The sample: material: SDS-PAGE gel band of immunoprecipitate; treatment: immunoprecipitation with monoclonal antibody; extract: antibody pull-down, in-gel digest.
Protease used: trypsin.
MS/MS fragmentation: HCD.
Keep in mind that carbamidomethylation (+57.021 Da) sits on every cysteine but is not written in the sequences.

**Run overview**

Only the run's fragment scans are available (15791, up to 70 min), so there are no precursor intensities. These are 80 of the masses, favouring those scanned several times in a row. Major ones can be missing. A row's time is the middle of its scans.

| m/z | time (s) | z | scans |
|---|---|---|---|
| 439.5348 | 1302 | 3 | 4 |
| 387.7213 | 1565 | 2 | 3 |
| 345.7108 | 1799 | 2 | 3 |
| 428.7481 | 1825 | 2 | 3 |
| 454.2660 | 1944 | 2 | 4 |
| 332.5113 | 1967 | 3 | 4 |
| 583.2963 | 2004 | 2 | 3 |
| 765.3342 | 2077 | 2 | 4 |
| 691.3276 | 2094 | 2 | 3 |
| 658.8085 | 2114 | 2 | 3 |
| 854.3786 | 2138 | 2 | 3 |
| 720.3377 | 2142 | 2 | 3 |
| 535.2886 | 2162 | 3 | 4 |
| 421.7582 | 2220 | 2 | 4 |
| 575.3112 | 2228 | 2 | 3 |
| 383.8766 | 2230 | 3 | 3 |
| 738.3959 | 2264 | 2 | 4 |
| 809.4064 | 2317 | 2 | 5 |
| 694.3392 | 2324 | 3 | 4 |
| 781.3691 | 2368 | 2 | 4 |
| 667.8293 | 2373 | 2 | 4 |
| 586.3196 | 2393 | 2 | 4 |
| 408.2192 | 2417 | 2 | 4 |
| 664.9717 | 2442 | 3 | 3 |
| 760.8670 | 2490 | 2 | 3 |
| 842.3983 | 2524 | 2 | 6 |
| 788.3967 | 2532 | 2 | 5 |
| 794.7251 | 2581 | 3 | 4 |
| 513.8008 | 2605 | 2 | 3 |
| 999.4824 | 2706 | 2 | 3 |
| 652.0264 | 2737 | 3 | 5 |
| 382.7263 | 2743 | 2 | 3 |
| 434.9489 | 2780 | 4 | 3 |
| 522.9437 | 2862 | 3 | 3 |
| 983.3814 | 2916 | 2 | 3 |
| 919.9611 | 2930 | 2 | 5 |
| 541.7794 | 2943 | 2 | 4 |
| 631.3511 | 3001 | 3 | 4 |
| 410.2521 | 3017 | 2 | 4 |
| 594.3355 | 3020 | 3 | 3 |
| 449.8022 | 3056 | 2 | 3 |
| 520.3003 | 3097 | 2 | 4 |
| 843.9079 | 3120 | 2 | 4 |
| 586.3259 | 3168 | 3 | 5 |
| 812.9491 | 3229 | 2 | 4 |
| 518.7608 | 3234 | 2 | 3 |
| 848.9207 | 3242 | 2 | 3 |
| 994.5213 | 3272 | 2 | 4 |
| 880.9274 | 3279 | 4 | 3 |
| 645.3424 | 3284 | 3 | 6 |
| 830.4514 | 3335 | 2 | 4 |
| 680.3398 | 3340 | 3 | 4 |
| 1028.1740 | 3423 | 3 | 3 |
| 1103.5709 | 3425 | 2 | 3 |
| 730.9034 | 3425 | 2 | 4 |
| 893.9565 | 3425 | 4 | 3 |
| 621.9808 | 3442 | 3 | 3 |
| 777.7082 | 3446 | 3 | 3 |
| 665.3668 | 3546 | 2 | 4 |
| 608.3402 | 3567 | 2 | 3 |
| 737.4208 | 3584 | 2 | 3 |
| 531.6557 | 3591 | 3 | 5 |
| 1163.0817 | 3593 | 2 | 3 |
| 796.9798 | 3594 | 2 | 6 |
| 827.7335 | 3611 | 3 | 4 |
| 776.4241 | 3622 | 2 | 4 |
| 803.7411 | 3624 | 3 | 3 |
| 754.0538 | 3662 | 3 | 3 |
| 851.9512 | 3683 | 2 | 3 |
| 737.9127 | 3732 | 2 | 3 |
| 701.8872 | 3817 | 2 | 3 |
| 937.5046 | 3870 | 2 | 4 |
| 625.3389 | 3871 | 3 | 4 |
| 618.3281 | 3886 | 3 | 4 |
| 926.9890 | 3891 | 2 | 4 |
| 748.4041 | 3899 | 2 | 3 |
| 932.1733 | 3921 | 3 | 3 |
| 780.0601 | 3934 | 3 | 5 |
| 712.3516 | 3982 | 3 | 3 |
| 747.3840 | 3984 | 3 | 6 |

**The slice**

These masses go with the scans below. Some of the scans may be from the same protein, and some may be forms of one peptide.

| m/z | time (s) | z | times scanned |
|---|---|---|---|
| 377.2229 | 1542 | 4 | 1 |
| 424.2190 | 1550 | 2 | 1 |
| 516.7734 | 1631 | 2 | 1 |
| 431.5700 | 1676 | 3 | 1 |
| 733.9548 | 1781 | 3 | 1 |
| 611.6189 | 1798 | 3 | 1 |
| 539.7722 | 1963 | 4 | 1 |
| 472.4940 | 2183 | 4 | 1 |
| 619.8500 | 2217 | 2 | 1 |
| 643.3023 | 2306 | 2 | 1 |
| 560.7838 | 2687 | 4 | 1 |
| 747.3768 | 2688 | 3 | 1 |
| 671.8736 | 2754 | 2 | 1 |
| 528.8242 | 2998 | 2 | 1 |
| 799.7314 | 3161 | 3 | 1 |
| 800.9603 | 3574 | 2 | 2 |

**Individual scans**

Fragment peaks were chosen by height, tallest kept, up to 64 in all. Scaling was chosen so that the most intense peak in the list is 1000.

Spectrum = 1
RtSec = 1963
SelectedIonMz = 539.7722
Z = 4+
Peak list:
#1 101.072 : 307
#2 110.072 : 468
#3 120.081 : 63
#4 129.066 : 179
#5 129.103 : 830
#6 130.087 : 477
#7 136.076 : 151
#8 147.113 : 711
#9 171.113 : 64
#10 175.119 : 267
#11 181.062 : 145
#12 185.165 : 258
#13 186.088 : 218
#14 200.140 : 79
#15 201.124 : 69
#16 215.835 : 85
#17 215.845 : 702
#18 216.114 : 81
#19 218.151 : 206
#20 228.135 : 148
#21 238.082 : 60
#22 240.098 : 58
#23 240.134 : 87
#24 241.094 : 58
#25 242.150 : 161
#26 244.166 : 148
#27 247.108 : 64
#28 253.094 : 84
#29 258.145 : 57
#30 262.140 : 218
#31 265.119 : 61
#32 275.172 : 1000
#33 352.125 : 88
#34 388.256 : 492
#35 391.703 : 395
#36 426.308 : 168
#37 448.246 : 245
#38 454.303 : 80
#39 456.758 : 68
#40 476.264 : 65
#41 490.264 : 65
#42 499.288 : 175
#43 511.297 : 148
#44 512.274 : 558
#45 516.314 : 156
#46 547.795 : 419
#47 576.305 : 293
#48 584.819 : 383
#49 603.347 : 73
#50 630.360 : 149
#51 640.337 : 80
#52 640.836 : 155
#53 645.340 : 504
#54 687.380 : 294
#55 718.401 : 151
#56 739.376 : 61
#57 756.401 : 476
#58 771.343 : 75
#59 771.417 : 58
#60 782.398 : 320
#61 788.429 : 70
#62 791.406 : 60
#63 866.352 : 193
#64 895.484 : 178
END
Proposed peptide: M[Oxidation]REIVHIQAGQCGNQIGTK
Chance of being right: 90%
Protein: Tubulin beta-6 chain (TUBB6, Q9BUF5, Homo sapiens)
Assigned peaks:
ion	m/z
imm. Q	101.072
imm. H	110.072
y1-H2O	129.103
y1-NH3	130.087
y1	147.113
y4-NH3^2	201.124
b6^2	391.703
b7^2	448.246
b8^2	512.274
b9^2	547.795
b10^2	576.305
b11^2	640.337
b5	645.340
b6-CH4SO	718.401
b6	782.398
b7	895.484

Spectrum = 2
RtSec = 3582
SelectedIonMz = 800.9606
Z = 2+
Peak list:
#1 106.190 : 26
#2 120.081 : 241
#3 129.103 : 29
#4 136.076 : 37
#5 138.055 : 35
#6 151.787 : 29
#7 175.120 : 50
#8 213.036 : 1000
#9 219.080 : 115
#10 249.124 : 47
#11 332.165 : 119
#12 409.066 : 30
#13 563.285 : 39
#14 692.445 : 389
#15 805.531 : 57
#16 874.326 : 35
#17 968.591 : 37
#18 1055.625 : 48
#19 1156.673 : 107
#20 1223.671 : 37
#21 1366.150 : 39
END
Proposed peptide: AM[Oxidation]LLTSYLPPPLLR
Chance of being right: 99%
Protein: LETM1 domain-containing protein 1 (LETMD1, Q6P1Q0, Homo sapiens)
Assigned peaks:
ion	m/z
imm. Y	136.076
y1	175.120
b2	219.080
b3	332.165
y6	692.445
y7	805.531
y8	968.591
y9	1055.625
y10	1156.673

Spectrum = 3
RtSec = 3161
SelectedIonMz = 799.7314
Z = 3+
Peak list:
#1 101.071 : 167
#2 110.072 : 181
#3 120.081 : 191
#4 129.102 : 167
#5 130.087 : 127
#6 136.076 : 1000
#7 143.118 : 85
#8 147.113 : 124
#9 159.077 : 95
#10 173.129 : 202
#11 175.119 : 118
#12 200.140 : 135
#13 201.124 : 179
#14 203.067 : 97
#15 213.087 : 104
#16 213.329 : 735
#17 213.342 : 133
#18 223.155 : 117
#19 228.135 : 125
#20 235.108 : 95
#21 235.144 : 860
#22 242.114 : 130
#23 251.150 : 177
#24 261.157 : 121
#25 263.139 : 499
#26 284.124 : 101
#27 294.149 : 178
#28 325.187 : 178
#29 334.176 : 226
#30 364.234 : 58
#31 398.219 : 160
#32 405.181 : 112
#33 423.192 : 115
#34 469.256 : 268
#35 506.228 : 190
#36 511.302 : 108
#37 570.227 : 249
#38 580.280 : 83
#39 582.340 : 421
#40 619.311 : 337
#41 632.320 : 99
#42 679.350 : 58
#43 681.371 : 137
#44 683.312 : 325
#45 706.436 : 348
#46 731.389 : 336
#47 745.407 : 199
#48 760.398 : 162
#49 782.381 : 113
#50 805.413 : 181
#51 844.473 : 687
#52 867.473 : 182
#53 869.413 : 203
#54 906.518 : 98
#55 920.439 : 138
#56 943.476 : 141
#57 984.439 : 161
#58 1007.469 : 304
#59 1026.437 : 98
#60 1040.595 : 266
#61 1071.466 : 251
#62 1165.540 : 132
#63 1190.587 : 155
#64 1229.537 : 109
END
Proposed peptide: VYAFLHIPVQSASDSVLM[Oxidation]EM[Oxidation]K
Chance of being right: 99%
Protein: Threonylcarbamoyladenosine tRNA methylthiotransferase (CDKAL1, Q5VV42, Homo sapiens)
Assigned peaks:
ion	m/z
imm. Q	101.071
imm. H	110.072
imm. F	120.081
y1-H2O	129.102
y1-NH3	130.087
imm. Y	136.076
y1	147.113
internal-SA	159.077
internal-VQ-CO	200.140
internal-SD	203.067
internal-LH-CO	223.155
internal-VQ	228.135
internal-YA	235.108
a2	235.144
internal-LH	251.150
b2	263.139
y2	294.149
internal-PVQ	325.187
b3	334.176
internal-LHI	364.234
internal-FLH	398.219
y3-H2O	405.181
y3	423.192
internal-AFLH	469.256
y4-CH4SO	506.228
internal-FLHI	511.302
y4	570.227
y5-CH4SO	619.311
y5	683.312
b6	731.389
y6	782.381
y7-CH4SO	805.413
b7	844.473
y7	869.413
y8-CH4SO	920.439
y8	984.439
y9-CH4SO	1007.469
b9	1040.595
y9	1071.466
y11-CH4SO	1165.540
y11	1229.537

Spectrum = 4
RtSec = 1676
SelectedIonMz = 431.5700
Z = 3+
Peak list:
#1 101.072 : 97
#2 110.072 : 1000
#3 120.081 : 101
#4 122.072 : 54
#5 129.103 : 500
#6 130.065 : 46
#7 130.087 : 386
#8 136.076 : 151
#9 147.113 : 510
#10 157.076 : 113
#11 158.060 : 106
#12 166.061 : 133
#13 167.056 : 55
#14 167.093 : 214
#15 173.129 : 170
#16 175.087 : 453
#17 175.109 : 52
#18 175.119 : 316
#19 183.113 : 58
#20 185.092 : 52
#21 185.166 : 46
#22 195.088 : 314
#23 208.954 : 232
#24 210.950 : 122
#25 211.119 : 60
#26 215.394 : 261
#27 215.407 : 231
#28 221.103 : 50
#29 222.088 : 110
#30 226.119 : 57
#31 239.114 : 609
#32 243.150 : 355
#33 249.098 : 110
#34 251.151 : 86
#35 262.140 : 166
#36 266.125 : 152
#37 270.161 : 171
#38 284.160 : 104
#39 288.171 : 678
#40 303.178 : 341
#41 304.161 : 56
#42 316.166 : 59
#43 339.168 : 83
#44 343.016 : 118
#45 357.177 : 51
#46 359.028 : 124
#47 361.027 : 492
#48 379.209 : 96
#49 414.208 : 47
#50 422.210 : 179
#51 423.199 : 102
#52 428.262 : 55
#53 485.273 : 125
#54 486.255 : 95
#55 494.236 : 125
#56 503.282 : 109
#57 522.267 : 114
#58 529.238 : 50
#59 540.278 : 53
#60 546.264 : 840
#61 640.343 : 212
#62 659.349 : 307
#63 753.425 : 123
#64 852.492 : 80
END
Proposed peptide: THTTVIHQLDK
Chance of being right: 99%
Protein: LETM1 domain-containing protein 1 (LETMD1, Q6P1Q0, Homo sapiens)
Assigned peaks:
ion	m/z
imm. Q	101.072
imm. H	110.072
y1-H2O	129.103
y1-NH3	130.087
y1	147.113
a2	211.119
b2-H2O	221.103
b2	239.114
y2	262.140
internal-QLD	357.177
internal-IHQ	379.209
b4-H2O	423.199
y4-H2O	485.273
y4-NH3	486.255
internal-HQLD	494.236
y4	503.282
b5-H2O	522.267
b5	540.278
y5	640.343
y6	753.425
y7	852.492

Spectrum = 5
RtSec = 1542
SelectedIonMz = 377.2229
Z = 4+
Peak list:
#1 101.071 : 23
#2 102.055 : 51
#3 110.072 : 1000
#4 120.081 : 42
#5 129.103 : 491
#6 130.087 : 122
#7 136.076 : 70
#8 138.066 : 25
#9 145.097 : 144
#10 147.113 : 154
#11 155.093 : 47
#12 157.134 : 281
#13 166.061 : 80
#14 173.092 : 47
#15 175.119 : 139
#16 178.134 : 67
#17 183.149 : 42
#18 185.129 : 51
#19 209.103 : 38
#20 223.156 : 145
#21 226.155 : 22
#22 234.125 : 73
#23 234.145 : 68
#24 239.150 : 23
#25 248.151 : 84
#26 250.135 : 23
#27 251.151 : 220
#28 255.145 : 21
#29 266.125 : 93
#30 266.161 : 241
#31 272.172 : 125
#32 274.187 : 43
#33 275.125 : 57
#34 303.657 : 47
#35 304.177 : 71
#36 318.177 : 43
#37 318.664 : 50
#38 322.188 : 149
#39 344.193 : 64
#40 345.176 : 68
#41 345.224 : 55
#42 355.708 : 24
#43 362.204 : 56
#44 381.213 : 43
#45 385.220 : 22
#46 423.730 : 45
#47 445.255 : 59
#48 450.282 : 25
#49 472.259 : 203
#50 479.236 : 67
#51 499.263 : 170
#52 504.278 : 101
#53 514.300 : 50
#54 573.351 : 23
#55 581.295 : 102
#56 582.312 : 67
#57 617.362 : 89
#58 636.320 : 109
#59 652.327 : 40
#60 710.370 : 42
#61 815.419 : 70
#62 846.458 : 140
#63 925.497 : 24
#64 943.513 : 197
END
Proposed peptide: LALHKPPLHHQSK
Chance of being right: 99%
Protein: Cleavage and polyadenylation specificity factor subunit 1 (CPSF1, Q10570, Homo sapiens)
Assigned peaks:
ion	m/z
imm. Q	101.071
imm. H	110.072
y1-H2O	129.103
y1-NH3	130.087
y1	147.113
a2	157.134
y3-NH3^2	173.092
b2	185.129
internal-LH-CO	223.156
internal-KP	226.155
y2	234.145
y4^2	250.135
internal-LH	251.151
internal-HQ	266.125
internal-HK	266.161
internal-HH	275.125
y5^2	318.664
internal-ALH	322.188
y3-H2O	344.193
y3-NH3	345.176
y3	362.204
y7^2	423.730
internal-PPLH	445.255
internal-ALHK	450.282
y8^2	472.259
y4	499.263
internal-PPLHH	582.312
y5	636.320
internal-PPLHHQ	710.370
y7	846.458
y8-H2O	925.497
y8	943.513

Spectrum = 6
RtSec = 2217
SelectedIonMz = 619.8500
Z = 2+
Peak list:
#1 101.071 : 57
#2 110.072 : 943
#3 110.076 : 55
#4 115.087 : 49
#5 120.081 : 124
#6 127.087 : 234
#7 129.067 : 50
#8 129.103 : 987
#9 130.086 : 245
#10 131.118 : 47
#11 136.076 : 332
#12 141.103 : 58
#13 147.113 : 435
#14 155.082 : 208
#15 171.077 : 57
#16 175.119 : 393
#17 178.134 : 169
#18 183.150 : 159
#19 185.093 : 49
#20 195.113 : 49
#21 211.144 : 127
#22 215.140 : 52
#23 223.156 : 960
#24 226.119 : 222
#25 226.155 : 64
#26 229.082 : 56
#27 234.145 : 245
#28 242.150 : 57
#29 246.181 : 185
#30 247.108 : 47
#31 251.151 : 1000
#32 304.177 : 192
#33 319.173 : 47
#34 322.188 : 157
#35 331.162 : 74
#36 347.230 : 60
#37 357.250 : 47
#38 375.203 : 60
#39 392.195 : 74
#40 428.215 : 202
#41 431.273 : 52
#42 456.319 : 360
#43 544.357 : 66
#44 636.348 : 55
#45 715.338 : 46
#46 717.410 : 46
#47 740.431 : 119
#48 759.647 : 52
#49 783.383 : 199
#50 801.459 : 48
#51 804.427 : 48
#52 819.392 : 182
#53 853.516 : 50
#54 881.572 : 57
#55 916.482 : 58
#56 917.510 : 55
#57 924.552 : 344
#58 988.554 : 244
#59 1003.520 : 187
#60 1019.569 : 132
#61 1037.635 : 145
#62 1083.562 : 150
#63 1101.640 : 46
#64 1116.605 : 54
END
Proposed peptide: HLAISNM[Oxidation]PLVK
Chance of being right: 99%
Protein: Endoplasmic reticulum aminopeptidase 1 (ERAP1, Q9NZ08, Homo sapiens)
Assigned peaks:
ion	m/z
imm. H	110.072
y1-H2O	129.103
y1-NH3	130.086
y1	147.113
internal-PL-CO	183.150
internal-PL	211.144
a2	223.156
y2	246.181
b2	251.151
b3-H2O	304.177
b3	322.188
b7^2	392.195
y4	456.319
b6	636.348
y7-CH4SO	740.431
b7	783.383
y7	804.427
y8-CH4SO	853.516
y8	917.510
y9-CH4SO	924.552
y9	988.554
y10-CH4SO	1037.635
y10	1101.640

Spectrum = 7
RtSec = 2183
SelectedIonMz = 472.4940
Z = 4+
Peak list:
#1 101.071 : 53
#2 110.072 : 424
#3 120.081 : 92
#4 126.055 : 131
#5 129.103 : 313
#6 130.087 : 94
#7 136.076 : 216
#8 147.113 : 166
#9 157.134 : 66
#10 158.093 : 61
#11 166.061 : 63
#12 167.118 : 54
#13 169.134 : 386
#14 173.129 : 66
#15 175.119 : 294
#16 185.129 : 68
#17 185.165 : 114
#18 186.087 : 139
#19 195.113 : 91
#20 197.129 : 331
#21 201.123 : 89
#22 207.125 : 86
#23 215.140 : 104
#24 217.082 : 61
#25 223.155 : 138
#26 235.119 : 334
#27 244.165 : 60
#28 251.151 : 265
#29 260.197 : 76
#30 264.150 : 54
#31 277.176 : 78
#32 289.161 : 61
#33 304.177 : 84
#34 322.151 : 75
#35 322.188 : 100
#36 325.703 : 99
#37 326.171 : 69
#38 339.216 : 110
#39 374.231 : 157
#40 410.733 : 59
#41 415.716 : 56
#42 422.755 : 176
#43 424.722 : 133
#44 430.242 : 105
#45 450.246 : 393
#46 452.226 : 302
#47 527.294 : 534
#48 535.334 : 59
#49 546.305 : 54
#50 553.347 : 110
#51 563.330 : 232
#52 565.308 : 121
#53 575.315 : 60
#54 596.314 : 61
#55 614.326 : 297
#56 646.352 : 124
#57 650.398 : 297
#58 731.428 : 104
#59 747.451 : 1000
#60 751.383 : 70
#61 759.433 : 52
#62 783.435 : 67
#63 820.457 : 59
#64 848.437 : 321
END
Proposed peptide: HLAQLM[Oxidation]ESIPHSPGPTR
Chance of being right: 99%
Protein: Glutaminyl-peptide cyclotransferase-like protein (QPCTL, Q9NXS2, Homo sapiens)
Assigned peaks:
ion	m/z
imm. Q	101.071
imm. H	110.072
y1-NH3	158.093
y1	175.119
a2	223.155
b2	251.151
y5^2	264.150
b3-H2O	304.177
internal-PHS	322.151
b3	322.188
y8-H2O^2	415.716
y8^2	424.722
y4	430.242
b4	450.246
y5	527.294
a5	535.334
b5-NH3	546.305
b5	563.330
y6-H2O	596.314
y6	614.326
y7	751.383
y8	848.437

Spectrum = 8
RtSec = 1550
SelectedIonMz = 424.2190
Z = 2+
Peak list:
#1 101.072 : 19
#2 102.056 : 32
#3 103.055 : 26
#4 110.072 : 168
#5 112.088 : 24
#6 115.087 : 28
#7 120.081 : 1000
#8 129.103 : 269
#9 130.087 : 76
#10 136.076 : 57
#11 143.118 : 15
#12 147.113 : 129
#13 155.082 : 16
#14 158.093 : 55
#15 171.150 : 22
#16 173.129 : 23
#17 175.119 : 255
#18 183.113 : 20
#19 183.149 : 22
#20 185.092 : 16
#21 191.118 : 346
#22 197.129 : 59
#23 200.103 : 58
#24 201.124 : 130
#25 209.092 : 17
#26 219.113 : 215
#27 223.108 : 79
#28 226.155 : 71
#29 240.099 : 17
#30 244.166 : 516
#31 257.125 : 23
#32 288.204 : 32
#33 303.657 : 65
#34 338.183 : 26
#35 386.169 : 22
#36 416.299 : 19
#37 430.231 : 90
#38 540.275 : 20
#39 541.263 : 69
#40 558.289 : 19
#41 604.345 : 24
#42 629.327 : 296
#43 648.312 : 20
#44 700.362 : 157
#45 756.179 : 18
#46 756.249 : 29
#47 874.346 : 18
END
Proposed peptide: FAAQGEPK
Chance of being right: 99%
Protein: Mitochondrial thiamine pyrophosphate carrier (SLC25A19, Q9HC21, Homo sapiens)
Assigned peaks:
ion	m/z
imm. Q	101.072
imm. E	102.056
imm. F	120.081
y1-H2O	129.103
y1-NH3	130.087
y1	147.113
a2	191.118
internal-AQ	200.103
b2	219.113
y2-H2O	226.155
y2	244.166
internal-AQG	257.125
internal-AQGE	386.169
y4	430.231
y5-H2O	540.275
y5-NH3	541.263
y5	558.289
y6	629.327
y7	700.362

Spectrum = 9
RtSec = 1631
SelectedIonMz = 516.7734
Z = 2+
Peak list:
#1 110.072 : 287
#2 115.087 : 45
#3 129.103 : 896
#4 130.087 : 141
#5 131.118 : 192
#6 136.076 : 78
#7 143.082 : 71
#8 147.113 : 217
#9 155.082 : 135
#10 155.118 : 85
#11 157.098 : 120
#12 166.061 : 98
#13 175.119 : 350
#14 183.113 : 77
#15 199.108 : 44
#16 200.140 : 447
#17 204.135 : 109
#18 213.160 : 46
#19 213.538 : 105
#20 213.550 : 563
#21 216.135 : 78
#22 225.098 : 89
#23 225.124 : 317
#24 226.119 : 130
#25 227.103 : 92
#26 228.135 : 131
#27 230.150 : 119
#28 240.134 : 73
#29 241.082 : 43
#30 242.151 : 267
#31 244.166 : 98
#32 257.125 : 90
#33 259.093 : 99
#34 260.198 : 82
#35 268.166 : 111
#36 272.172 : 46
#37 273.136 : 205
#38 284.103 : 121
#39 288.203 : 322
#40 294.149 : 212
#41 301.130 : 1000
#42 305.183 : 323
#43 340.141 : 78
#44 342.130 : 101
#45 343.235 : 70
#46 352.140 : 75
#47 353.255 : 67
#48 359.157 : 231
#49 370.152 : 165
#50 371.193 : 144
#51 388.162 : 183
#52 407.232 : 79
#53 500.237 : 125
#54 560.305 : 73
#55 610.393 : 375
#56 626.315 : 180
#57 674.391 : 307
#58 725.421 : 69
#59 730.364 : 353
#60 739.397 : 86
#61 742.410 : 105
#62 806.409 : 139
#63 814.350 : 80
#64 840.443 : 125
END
Proposed peptide: KDDPGIIM[Oxidation]K
Chance of being right: 99%
Protein: FGFR1 oncogene partner 2 (FGFR1OP2, Q9NVK5, Homo sapiens)
Assigned peaks:
ion	m/z
y1-H2O	129.103
y1-NH3	130.087
y1	147.113
a2	216.135
b2-H2O	226.119
b2-NH3	227.103
y2-CH4SO	230.150
y2	294.149
b3-NH3	342.130
y3-CH4SO	343.235
b3	359.157
y3	407.232
y6-CH4SO	610.393
b6	626.315
y6	674.391
y7-CH4SO	725.421
b7	739.397
y8-CH4SO	840.443

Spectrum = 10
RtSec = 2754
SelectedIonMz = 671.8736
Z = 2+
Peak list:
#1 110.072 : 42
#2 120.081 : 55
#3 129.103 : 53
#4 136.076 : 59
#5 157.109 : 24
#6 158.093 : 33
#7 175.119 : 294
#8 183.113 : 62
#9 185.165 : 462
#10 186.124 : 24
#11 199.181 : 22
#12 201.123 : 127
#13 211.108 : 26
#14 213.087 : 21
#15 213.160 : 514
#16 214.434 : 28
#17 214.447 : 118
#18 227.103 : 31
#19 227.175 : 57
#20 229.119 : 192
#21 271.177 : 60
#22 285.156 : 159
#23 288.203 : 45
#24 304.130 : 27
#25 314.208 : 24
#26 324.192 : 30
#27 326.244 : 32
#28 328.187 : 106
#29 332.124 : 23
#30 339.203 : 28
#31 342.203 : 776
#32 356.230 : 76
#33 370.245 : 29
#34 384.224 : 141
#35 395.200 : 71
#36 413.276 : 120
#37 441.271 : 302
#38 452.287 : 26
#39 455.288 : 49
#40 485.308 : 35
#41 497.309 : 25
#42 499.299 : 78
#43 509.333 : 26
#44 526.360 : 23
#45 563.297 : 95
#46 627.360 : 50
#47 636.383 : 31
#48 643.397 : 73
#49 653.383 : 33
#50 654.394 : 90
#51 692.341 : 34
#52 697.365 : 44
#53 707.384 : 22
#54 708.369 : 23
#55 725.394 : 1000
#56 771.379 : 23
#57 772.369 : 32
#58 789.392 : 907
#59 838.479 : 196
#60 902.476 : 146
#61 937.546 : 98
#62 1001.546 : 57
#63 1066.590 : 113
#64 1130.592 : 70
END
Proposed peptide: LVEVIPEGAM[Oxidation]LR
Chance of being right: 99%
Protein: Threonylcarbamoyladenosine tRNA methylthiotransferase (CDKAL1, Q5VV42, Homo sapiens)
Assigned peaks:
ion	m/z
y1-H2O	157.109
y1-NH3	158.093
y1	175.119
a2	185.165
internal-VE-CO	201.123
internal-VE-H2O	211.108
b2	213.160
internal-PE	227.103
internal-VE	229.119
y2-NH3	271.177
y2	288.203
a3	314.208
b3-H2O	324.192
internal-VEV	328.187
b3	342.203
y7^2	395.200
a4	413.276
b4	441.271
y5-CH4SO	499.299
y5	563.297
y6	692.341
y7-CH4SO	725.394
y7-H2O	771.379
y7-NH3	772.369
y7	789.392
y8-CH4SO	838.479
y8	902.476
y9-CH4SO	937.546
y9	1001.546
y10-CH4SO	1066.590
y10	1130.592

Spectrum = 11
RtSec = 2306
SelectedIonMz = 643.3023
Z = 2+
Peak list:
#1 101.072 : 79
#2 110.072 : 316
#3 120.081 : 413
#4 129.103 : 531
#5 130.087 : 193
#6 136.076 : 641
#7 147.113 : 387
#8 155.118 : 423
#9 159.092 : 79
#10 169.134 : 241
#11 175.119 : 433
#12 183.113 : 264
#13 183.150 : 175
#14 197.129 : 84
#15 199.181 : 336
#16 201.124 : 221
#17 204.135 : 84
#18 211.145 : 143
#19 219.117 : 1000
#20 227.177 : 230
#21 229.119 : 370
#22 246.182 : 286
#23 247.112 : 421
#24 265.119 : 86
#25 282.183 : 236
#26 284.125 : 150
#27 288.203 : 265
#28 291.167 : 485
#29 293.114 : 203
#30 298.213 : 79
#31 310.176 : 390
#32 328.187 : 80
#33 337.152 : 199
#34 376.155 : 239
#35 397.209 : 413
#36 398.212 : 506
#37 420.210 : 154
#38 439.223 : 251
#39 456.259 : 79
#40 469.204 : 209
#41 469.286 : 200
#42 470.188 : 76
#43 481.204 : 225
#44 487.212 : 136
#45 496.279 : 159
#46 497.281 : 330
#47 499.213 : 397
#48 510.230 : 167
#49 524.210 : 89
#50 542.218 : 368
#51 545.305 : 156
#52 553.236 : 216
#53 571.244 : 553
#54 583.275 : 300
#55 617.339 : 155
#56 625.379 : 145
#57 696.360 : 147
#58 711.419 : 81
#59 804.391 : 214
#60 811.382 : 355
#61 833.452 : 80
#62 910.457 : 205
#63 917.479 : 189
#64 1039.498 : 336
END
Proposed peptide: M[Oxidation]VEVDIYESGK
Chance of being right: 99%
Protein: Threonylcarbamoyladenosine tRNA methylthiotransferase (CDKAL1, Q5VV42, Homo sapiens)
Assigned peaks:
ion	m/z
y1-H2O	129.103
y1-NH3	130.087
imm. Y	136.076
y1	147.113
b2-CH4SO	183.113
y2	204.135
a2	219.117
b2	247.112
y3	291.167
internal-VEV-H2O	310.176
internal-VEV	328.187
b3	376.155
y4	420.210
y5	583.275
y6	696.360
y7	811.382
y8	910.457
y9	1039.498

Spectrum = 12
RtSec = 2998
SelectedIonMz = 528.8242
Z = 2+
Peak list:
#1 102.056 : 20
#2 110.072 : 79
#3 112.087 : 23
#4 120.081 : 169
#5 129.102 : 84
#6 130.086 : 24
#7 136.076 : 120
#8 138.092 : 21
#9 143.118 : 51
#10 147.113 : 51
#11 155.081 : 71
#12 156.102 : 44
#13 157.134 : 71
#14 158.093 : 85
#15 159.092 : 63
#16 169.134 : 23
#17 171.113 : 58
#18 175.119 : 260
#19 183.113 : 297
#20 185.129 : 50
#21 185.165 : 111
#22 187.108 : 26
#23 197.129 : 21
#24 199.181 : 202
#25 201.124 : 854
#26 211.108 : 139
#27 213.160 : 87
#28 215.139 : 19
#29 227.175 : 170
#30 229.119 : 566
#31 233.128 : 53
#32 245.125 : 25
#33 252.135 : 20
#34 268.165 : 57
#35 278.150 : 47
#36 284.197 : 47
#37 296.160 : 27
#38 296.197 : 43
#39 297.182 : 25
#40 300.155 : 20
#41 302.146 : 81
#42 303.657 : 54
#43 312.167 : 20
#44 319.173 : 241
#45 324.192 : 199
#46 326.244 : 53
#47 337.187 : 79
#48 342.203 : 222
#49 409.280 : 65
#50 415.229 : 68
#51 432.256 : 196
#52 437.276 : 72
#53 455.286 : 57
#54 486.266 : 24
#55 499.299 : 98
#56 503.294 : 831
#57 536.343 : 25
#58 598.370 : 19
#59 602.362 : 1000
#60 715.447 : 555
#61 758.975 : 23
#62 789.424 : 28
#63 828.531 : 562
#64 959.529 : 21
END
Proposed peptide: EVLLVALGSR
Chance of being right: 99%
Protein: Cleavage and polyadenylation specificity factor subunit 1 (CPSF1, Q10570, Homo sapiens)
Assigned peaks:
ion	m/z
a1	102.056
imm. R-NH3	112.087
internal-VA-CO	143.118
internal-AL-CO	157.134
y1-NH3	158.093
internal-VA	171.113
y1	175.119
internal-AL	185.129
internal-VL-CO	185.165
internal-LL-CO	199.181
a2	201.124
b2-H2O	211.108
internal-VL	213.160
internal-LL	227.175
b2	229.119
y2-NH3	245.125
internal-LVA	284.197
y3-NH3	302.146
y3	319.173
b3-H2O	324.192
internal-VLL	326.244
b3	342.203
y4-NH3	415.229
y4	432.256
b4-H2O	437.276
b4	455.286
y5-NH3	486.266
y5	503.294
b5-H2O	536.343
y6	602.362
y7	715.447
y8	828.531

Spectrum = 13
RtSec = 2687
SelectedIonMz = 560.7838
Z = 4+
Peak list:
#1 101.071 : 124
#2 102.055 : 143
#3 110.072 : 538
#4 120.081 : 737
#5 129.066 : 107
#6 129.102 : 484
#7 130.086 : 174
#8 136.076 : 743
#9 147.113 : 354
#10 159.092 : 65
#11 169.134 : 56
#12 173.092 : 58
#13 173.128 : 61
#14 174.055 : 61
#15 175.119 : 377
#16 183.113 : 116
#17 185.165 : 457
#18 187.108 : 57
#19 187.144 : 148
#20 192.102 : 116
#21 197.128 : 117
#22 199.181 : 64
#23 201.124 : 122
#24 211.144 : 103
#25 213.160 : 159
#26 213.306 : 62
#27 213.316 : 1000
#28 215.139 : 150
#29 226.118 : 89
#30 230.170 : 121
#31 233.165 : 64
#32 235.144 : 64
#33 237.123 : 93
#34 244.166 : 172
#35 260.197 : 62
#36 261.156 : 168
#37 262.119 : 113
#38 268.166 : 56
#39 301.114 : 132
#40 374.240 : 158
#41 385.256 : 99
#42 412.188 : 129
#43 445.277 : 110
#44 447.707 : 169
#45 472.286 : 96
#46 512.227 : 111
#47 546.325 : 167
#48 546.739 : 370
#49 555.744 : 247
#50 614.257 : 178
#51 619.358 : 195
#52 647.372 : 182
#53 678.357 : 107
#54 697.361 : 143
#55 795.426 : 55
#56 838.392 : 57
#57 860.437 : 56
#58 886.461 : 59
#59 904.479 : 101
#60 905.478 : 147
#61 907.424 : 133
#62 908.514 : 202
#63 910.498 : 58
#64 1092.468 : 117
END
Proposed peptide: LRDHDDAAESLIEQTTALNK
Chance of being right: 99%
Protein: FGFR1 oncogene partner 2 (FGFR1OP2, Q9NVK5, Homo sapiens)
Assigned peaks:
ion	m/z
imm. Q	101.071
imm. E	102.055
imm. H	110.072
y1-H2O	129.102
y1-NH3	130.086
y1	147.113
y2	261.156
y3	374.240
b7^2	412.188
y4	445.277
b8^2	447.707
b9^2	512.227
y5	546.325
b10-H2O^2	546.739
b10^2	555.744
y6	647.372
y8-H2O	886.461
y8	904.479
b10-H2O	1092.468

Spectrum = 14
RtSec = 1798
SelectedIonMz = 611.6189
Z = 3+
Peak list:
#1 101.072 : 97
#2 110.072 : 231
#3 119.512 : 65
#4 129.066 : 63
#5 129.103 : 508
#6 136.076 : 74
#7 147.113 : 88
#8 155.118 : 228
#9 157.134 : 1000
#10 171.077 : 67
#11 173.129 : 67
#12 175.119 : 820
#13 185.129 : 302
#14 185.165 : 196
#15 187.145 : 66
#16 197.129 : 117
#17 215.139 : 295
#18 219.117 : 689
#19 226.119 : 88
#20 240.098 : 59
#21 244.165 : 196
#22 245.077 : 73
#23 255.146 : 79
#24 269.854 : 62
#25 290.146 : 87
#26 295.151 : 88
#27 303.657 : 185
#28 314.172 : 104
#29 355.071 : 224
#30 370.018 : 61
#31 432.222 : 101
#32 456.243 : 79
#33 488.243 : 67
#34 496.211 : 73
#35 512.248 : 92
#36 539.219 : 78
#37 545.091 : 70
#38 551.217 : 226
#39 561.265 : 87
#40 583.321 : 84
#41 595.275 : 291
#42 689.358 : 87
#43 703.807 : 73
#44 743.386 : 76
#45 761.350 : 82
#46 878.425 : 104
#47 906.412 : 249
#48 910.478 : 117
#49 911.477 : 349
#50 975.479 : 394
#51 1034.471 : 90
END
Proposed peptide: AIEIDEQQGCKEQER
Chance of being right: 99%
Protein: FGFR1 oncogene partner 2 (FGFR1OP2, Q9NVK5, Homo sapiens)
Assigned peaks:
ion	m/z
imm. Q	101.072
a2	157.134
y1	175.119
b2	185.129
b3	314.172
y3	432.222
y4	561.265
y5	689.358
y11^2	703.807
y7	906.412
y8	1034.471

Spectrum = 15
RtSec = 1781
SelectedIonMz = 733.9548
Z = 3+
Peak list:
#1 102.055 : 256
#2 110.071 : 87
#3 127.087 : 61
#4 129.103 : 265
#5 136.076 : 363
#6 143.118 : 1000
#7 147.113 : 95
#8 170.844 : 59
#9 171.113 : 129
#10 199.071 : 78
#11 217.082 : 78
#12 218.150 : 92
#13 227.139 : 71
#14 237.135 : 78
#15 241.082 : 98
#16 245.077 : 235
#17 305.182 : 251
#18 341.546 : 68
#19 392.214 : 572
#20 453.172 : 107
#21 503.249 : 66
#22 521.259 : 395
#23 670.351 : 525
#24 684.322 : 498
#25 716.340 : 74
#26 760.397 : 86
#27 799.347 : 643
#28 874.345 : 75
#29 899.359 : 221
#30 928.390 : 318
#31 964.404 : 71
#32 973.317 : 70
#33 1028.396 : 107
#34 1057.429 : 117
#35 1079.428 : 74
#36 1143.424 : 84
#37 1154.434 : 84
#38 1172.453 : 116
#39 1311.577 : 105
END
Proposed peptide: GLGEHEM[Oxidation]EEDEEDYESSAK
Chance of being right: 99%
Protein: Leucyl-cystinyl aminopeptidase (LNPEP, Q9UIQ6, Homo sapiens)
Assigned peaks:
ion	m/z
imm. E	102.055
imm. H	110.071
y1-H2O	129.103
imm. Y	136.076
a2	143.118
y1	147.113
b2	171.113
internal-ES-H2O	199.071
internal-ES	217.082
y2	218.150
internal-ED	245.077
y3	305.182
y4	392.214
internal-GEHE	453.172
y5-H2O	503.249
y5	521.259
y6	684.322
y7	799.347
b8	899.359
y8	928.390
b9-CH4SO	964.404
b9	1028.396
y9	1057.429
b10-CH4SO	1079.428
b10	1143.424
y10	1172.453

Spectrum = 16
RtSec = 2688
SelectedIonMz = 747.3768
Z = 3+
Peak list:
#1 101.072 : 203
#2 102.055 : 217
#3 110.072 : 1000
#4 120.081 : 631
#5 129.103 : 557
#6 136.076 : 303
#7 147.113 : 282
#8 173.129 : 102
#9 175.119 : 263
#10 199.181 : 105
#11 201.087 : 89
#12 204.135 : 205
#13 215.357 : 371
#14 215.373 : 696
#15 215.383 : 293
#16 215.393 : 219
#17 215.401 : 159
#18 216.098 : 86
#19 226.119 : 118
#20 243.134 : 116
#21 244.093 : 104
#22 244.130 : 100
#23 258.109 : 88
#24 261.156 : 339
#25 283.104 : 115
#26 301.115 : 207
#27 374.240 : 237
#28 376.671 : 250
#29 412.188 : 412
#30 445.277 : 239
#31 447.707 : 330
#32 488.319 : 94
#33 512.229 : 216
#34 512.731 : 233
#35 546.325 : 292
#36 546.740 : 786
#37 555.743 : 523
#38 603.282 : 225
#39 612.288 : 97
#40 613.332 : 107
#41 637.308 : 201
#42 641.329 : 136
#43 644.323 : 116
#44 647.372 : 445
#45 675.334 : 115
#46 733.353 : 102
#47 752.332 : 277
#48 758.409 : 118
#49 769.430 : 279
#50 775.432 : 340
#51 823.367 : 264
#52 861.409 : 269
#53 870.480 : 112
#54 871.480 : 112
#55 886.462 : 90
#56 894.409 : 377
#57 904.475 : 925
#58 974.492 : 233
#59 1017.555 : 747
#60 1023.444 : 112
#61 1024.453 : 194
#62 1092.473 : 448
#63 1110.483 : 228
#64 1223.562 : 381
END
The same neutral mass as scan 13, in a different charge state and at about the same time. Shared peaks include that scan's b10^2, y1, y2, y3, y4, y5, y6 and y8.
Proposed peptide: LRDHDDAAESLIEQTTALNK
Chance of being right: 99%
Protein: FGFR1 oncogene partner 2 (FGFR1OP2, Q9NVK5, Homo sapiens)
Assigned peaks:
ion	m/z
imm. Q	101.072
imm. E	102.055
imm. H	110.072
y1-H2O	129.103
y1	147.113
internal-AE	201.087
internal-IE	243.134
y2-NH3	244.130
internal-EQ	258.109
y2	261.156
y3	374.240
b6^2	376.671
b7^2	412.188
y4	445.277
b8^2	447.707
b9^2	512.229
b9^2+i	512.731
y5	546.325
b10-H2O^2	546.740
b10^2	555.743
b11-H2O^2	603.282
b11^2	612.288
b5	637.308
y6	647.372
b13^2	733.353
b6	752.332
y7-NH3	758.409
y7	775.432
b7	823.367
y8-H2O	886.462
b8	894.409
y8	904.475
y9	1017.555
b9	1023.444
b10-H2O	1092.473
b10	1110.483
b11	1223.562
Likely co-fragmented peptide: DGQAM[Oxidation]LWDLNEGK (2+, m/z 746.84): y2 204.135, b3 301.115, y6 675.334, y7 861.409, y8 974.492

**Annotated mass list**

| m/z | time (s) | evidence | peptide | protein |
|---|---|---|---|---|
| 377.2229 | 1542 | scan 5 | LALHKPPLHHQSK | CPSF1 |
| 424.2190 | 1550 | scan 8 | FAAQGEPK | SLC25A19 |
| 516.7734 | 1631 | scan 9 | KDDPGIIM[Oxidation]K | FGFR1OP2 |
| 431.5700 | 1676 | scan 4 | THTTVIHQLDK | LETMD1 |
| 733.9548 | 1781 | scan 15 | GLGEHEM[Oxidation]EEDEEDYESSAK | LNPEP |
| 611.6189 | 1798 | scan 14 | AIEIDEQQGCKEQER | FGFR1OP2 |
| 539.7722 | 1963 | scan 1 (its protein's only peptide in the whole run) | M[Oxidation]REIVHIQAGQCGNQIGTK | TUBB6 (rests on one peptide) |
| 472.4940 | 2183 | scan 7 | HLAQLM[Oxidation]ESIPHSPGPTR | QPCTL |
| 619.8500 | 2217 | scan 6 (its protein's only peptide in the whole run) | HLAISNM[Oxidation]PLVK | ERAP1 (rests on one peptide) |
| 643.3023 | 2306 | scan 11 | M[Oxidation]VEVDIYESGK | CDKAL1 |
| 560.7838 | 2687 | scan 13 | LRDHDDAAESLIEQTTALNK | FGFR1OP2 |
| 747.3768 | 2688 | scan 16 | LRDHDDAAESLIEQTTALNK | FGFR1OP2 |
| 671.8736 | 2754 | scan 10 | LVEVIPEGAM[Oxidation]LR | CDKAL1 |
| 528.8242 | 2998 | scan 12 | EVLLVALGSR | CPSF1 |
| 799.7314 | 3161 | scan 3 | VYAFLHIPVQSASDSVLM[Oxidation]EM[Oxidation]K | CDKAL1 |
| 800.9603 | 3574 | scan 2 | AM[Oxidation]LLTSYLPPPLLR | LETMD1 |

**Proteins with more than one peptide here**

- Scans 2 and 4: 2 peptides of LETM1 domain-containing protein 1 (LETMD1, Q6P1Q0, Homo sapiens). These scans cover residues 260-273 and 278-288 of its 360 residues.
- Scans 3, 10 and 11: 3 peptides of Threonylcarbamoyladenosine tRNA methylthiotransferase (CDKAL1, Q5VV42, Homo sapiens). These scans cover residues 278-289, 314-334 and 474-484 of its 579 residues.
- Scans 5 and 12: 2 peptides of Cleavage and polyadenylation specificity factor subunit 1 (CPSF1, Q10570, Homo sapiens). These scans cover residues 682-694 and 848-857 of its 1443 residues.
- Scans 9, 13, 14 and 16: 3 peptides of FGFR1 oncogene partner 2 (FGFR1OP2, Q9NVK5, Homo sapiens). These scans cover residues 19-38, 117-125 and 189-203 of its 253 residues.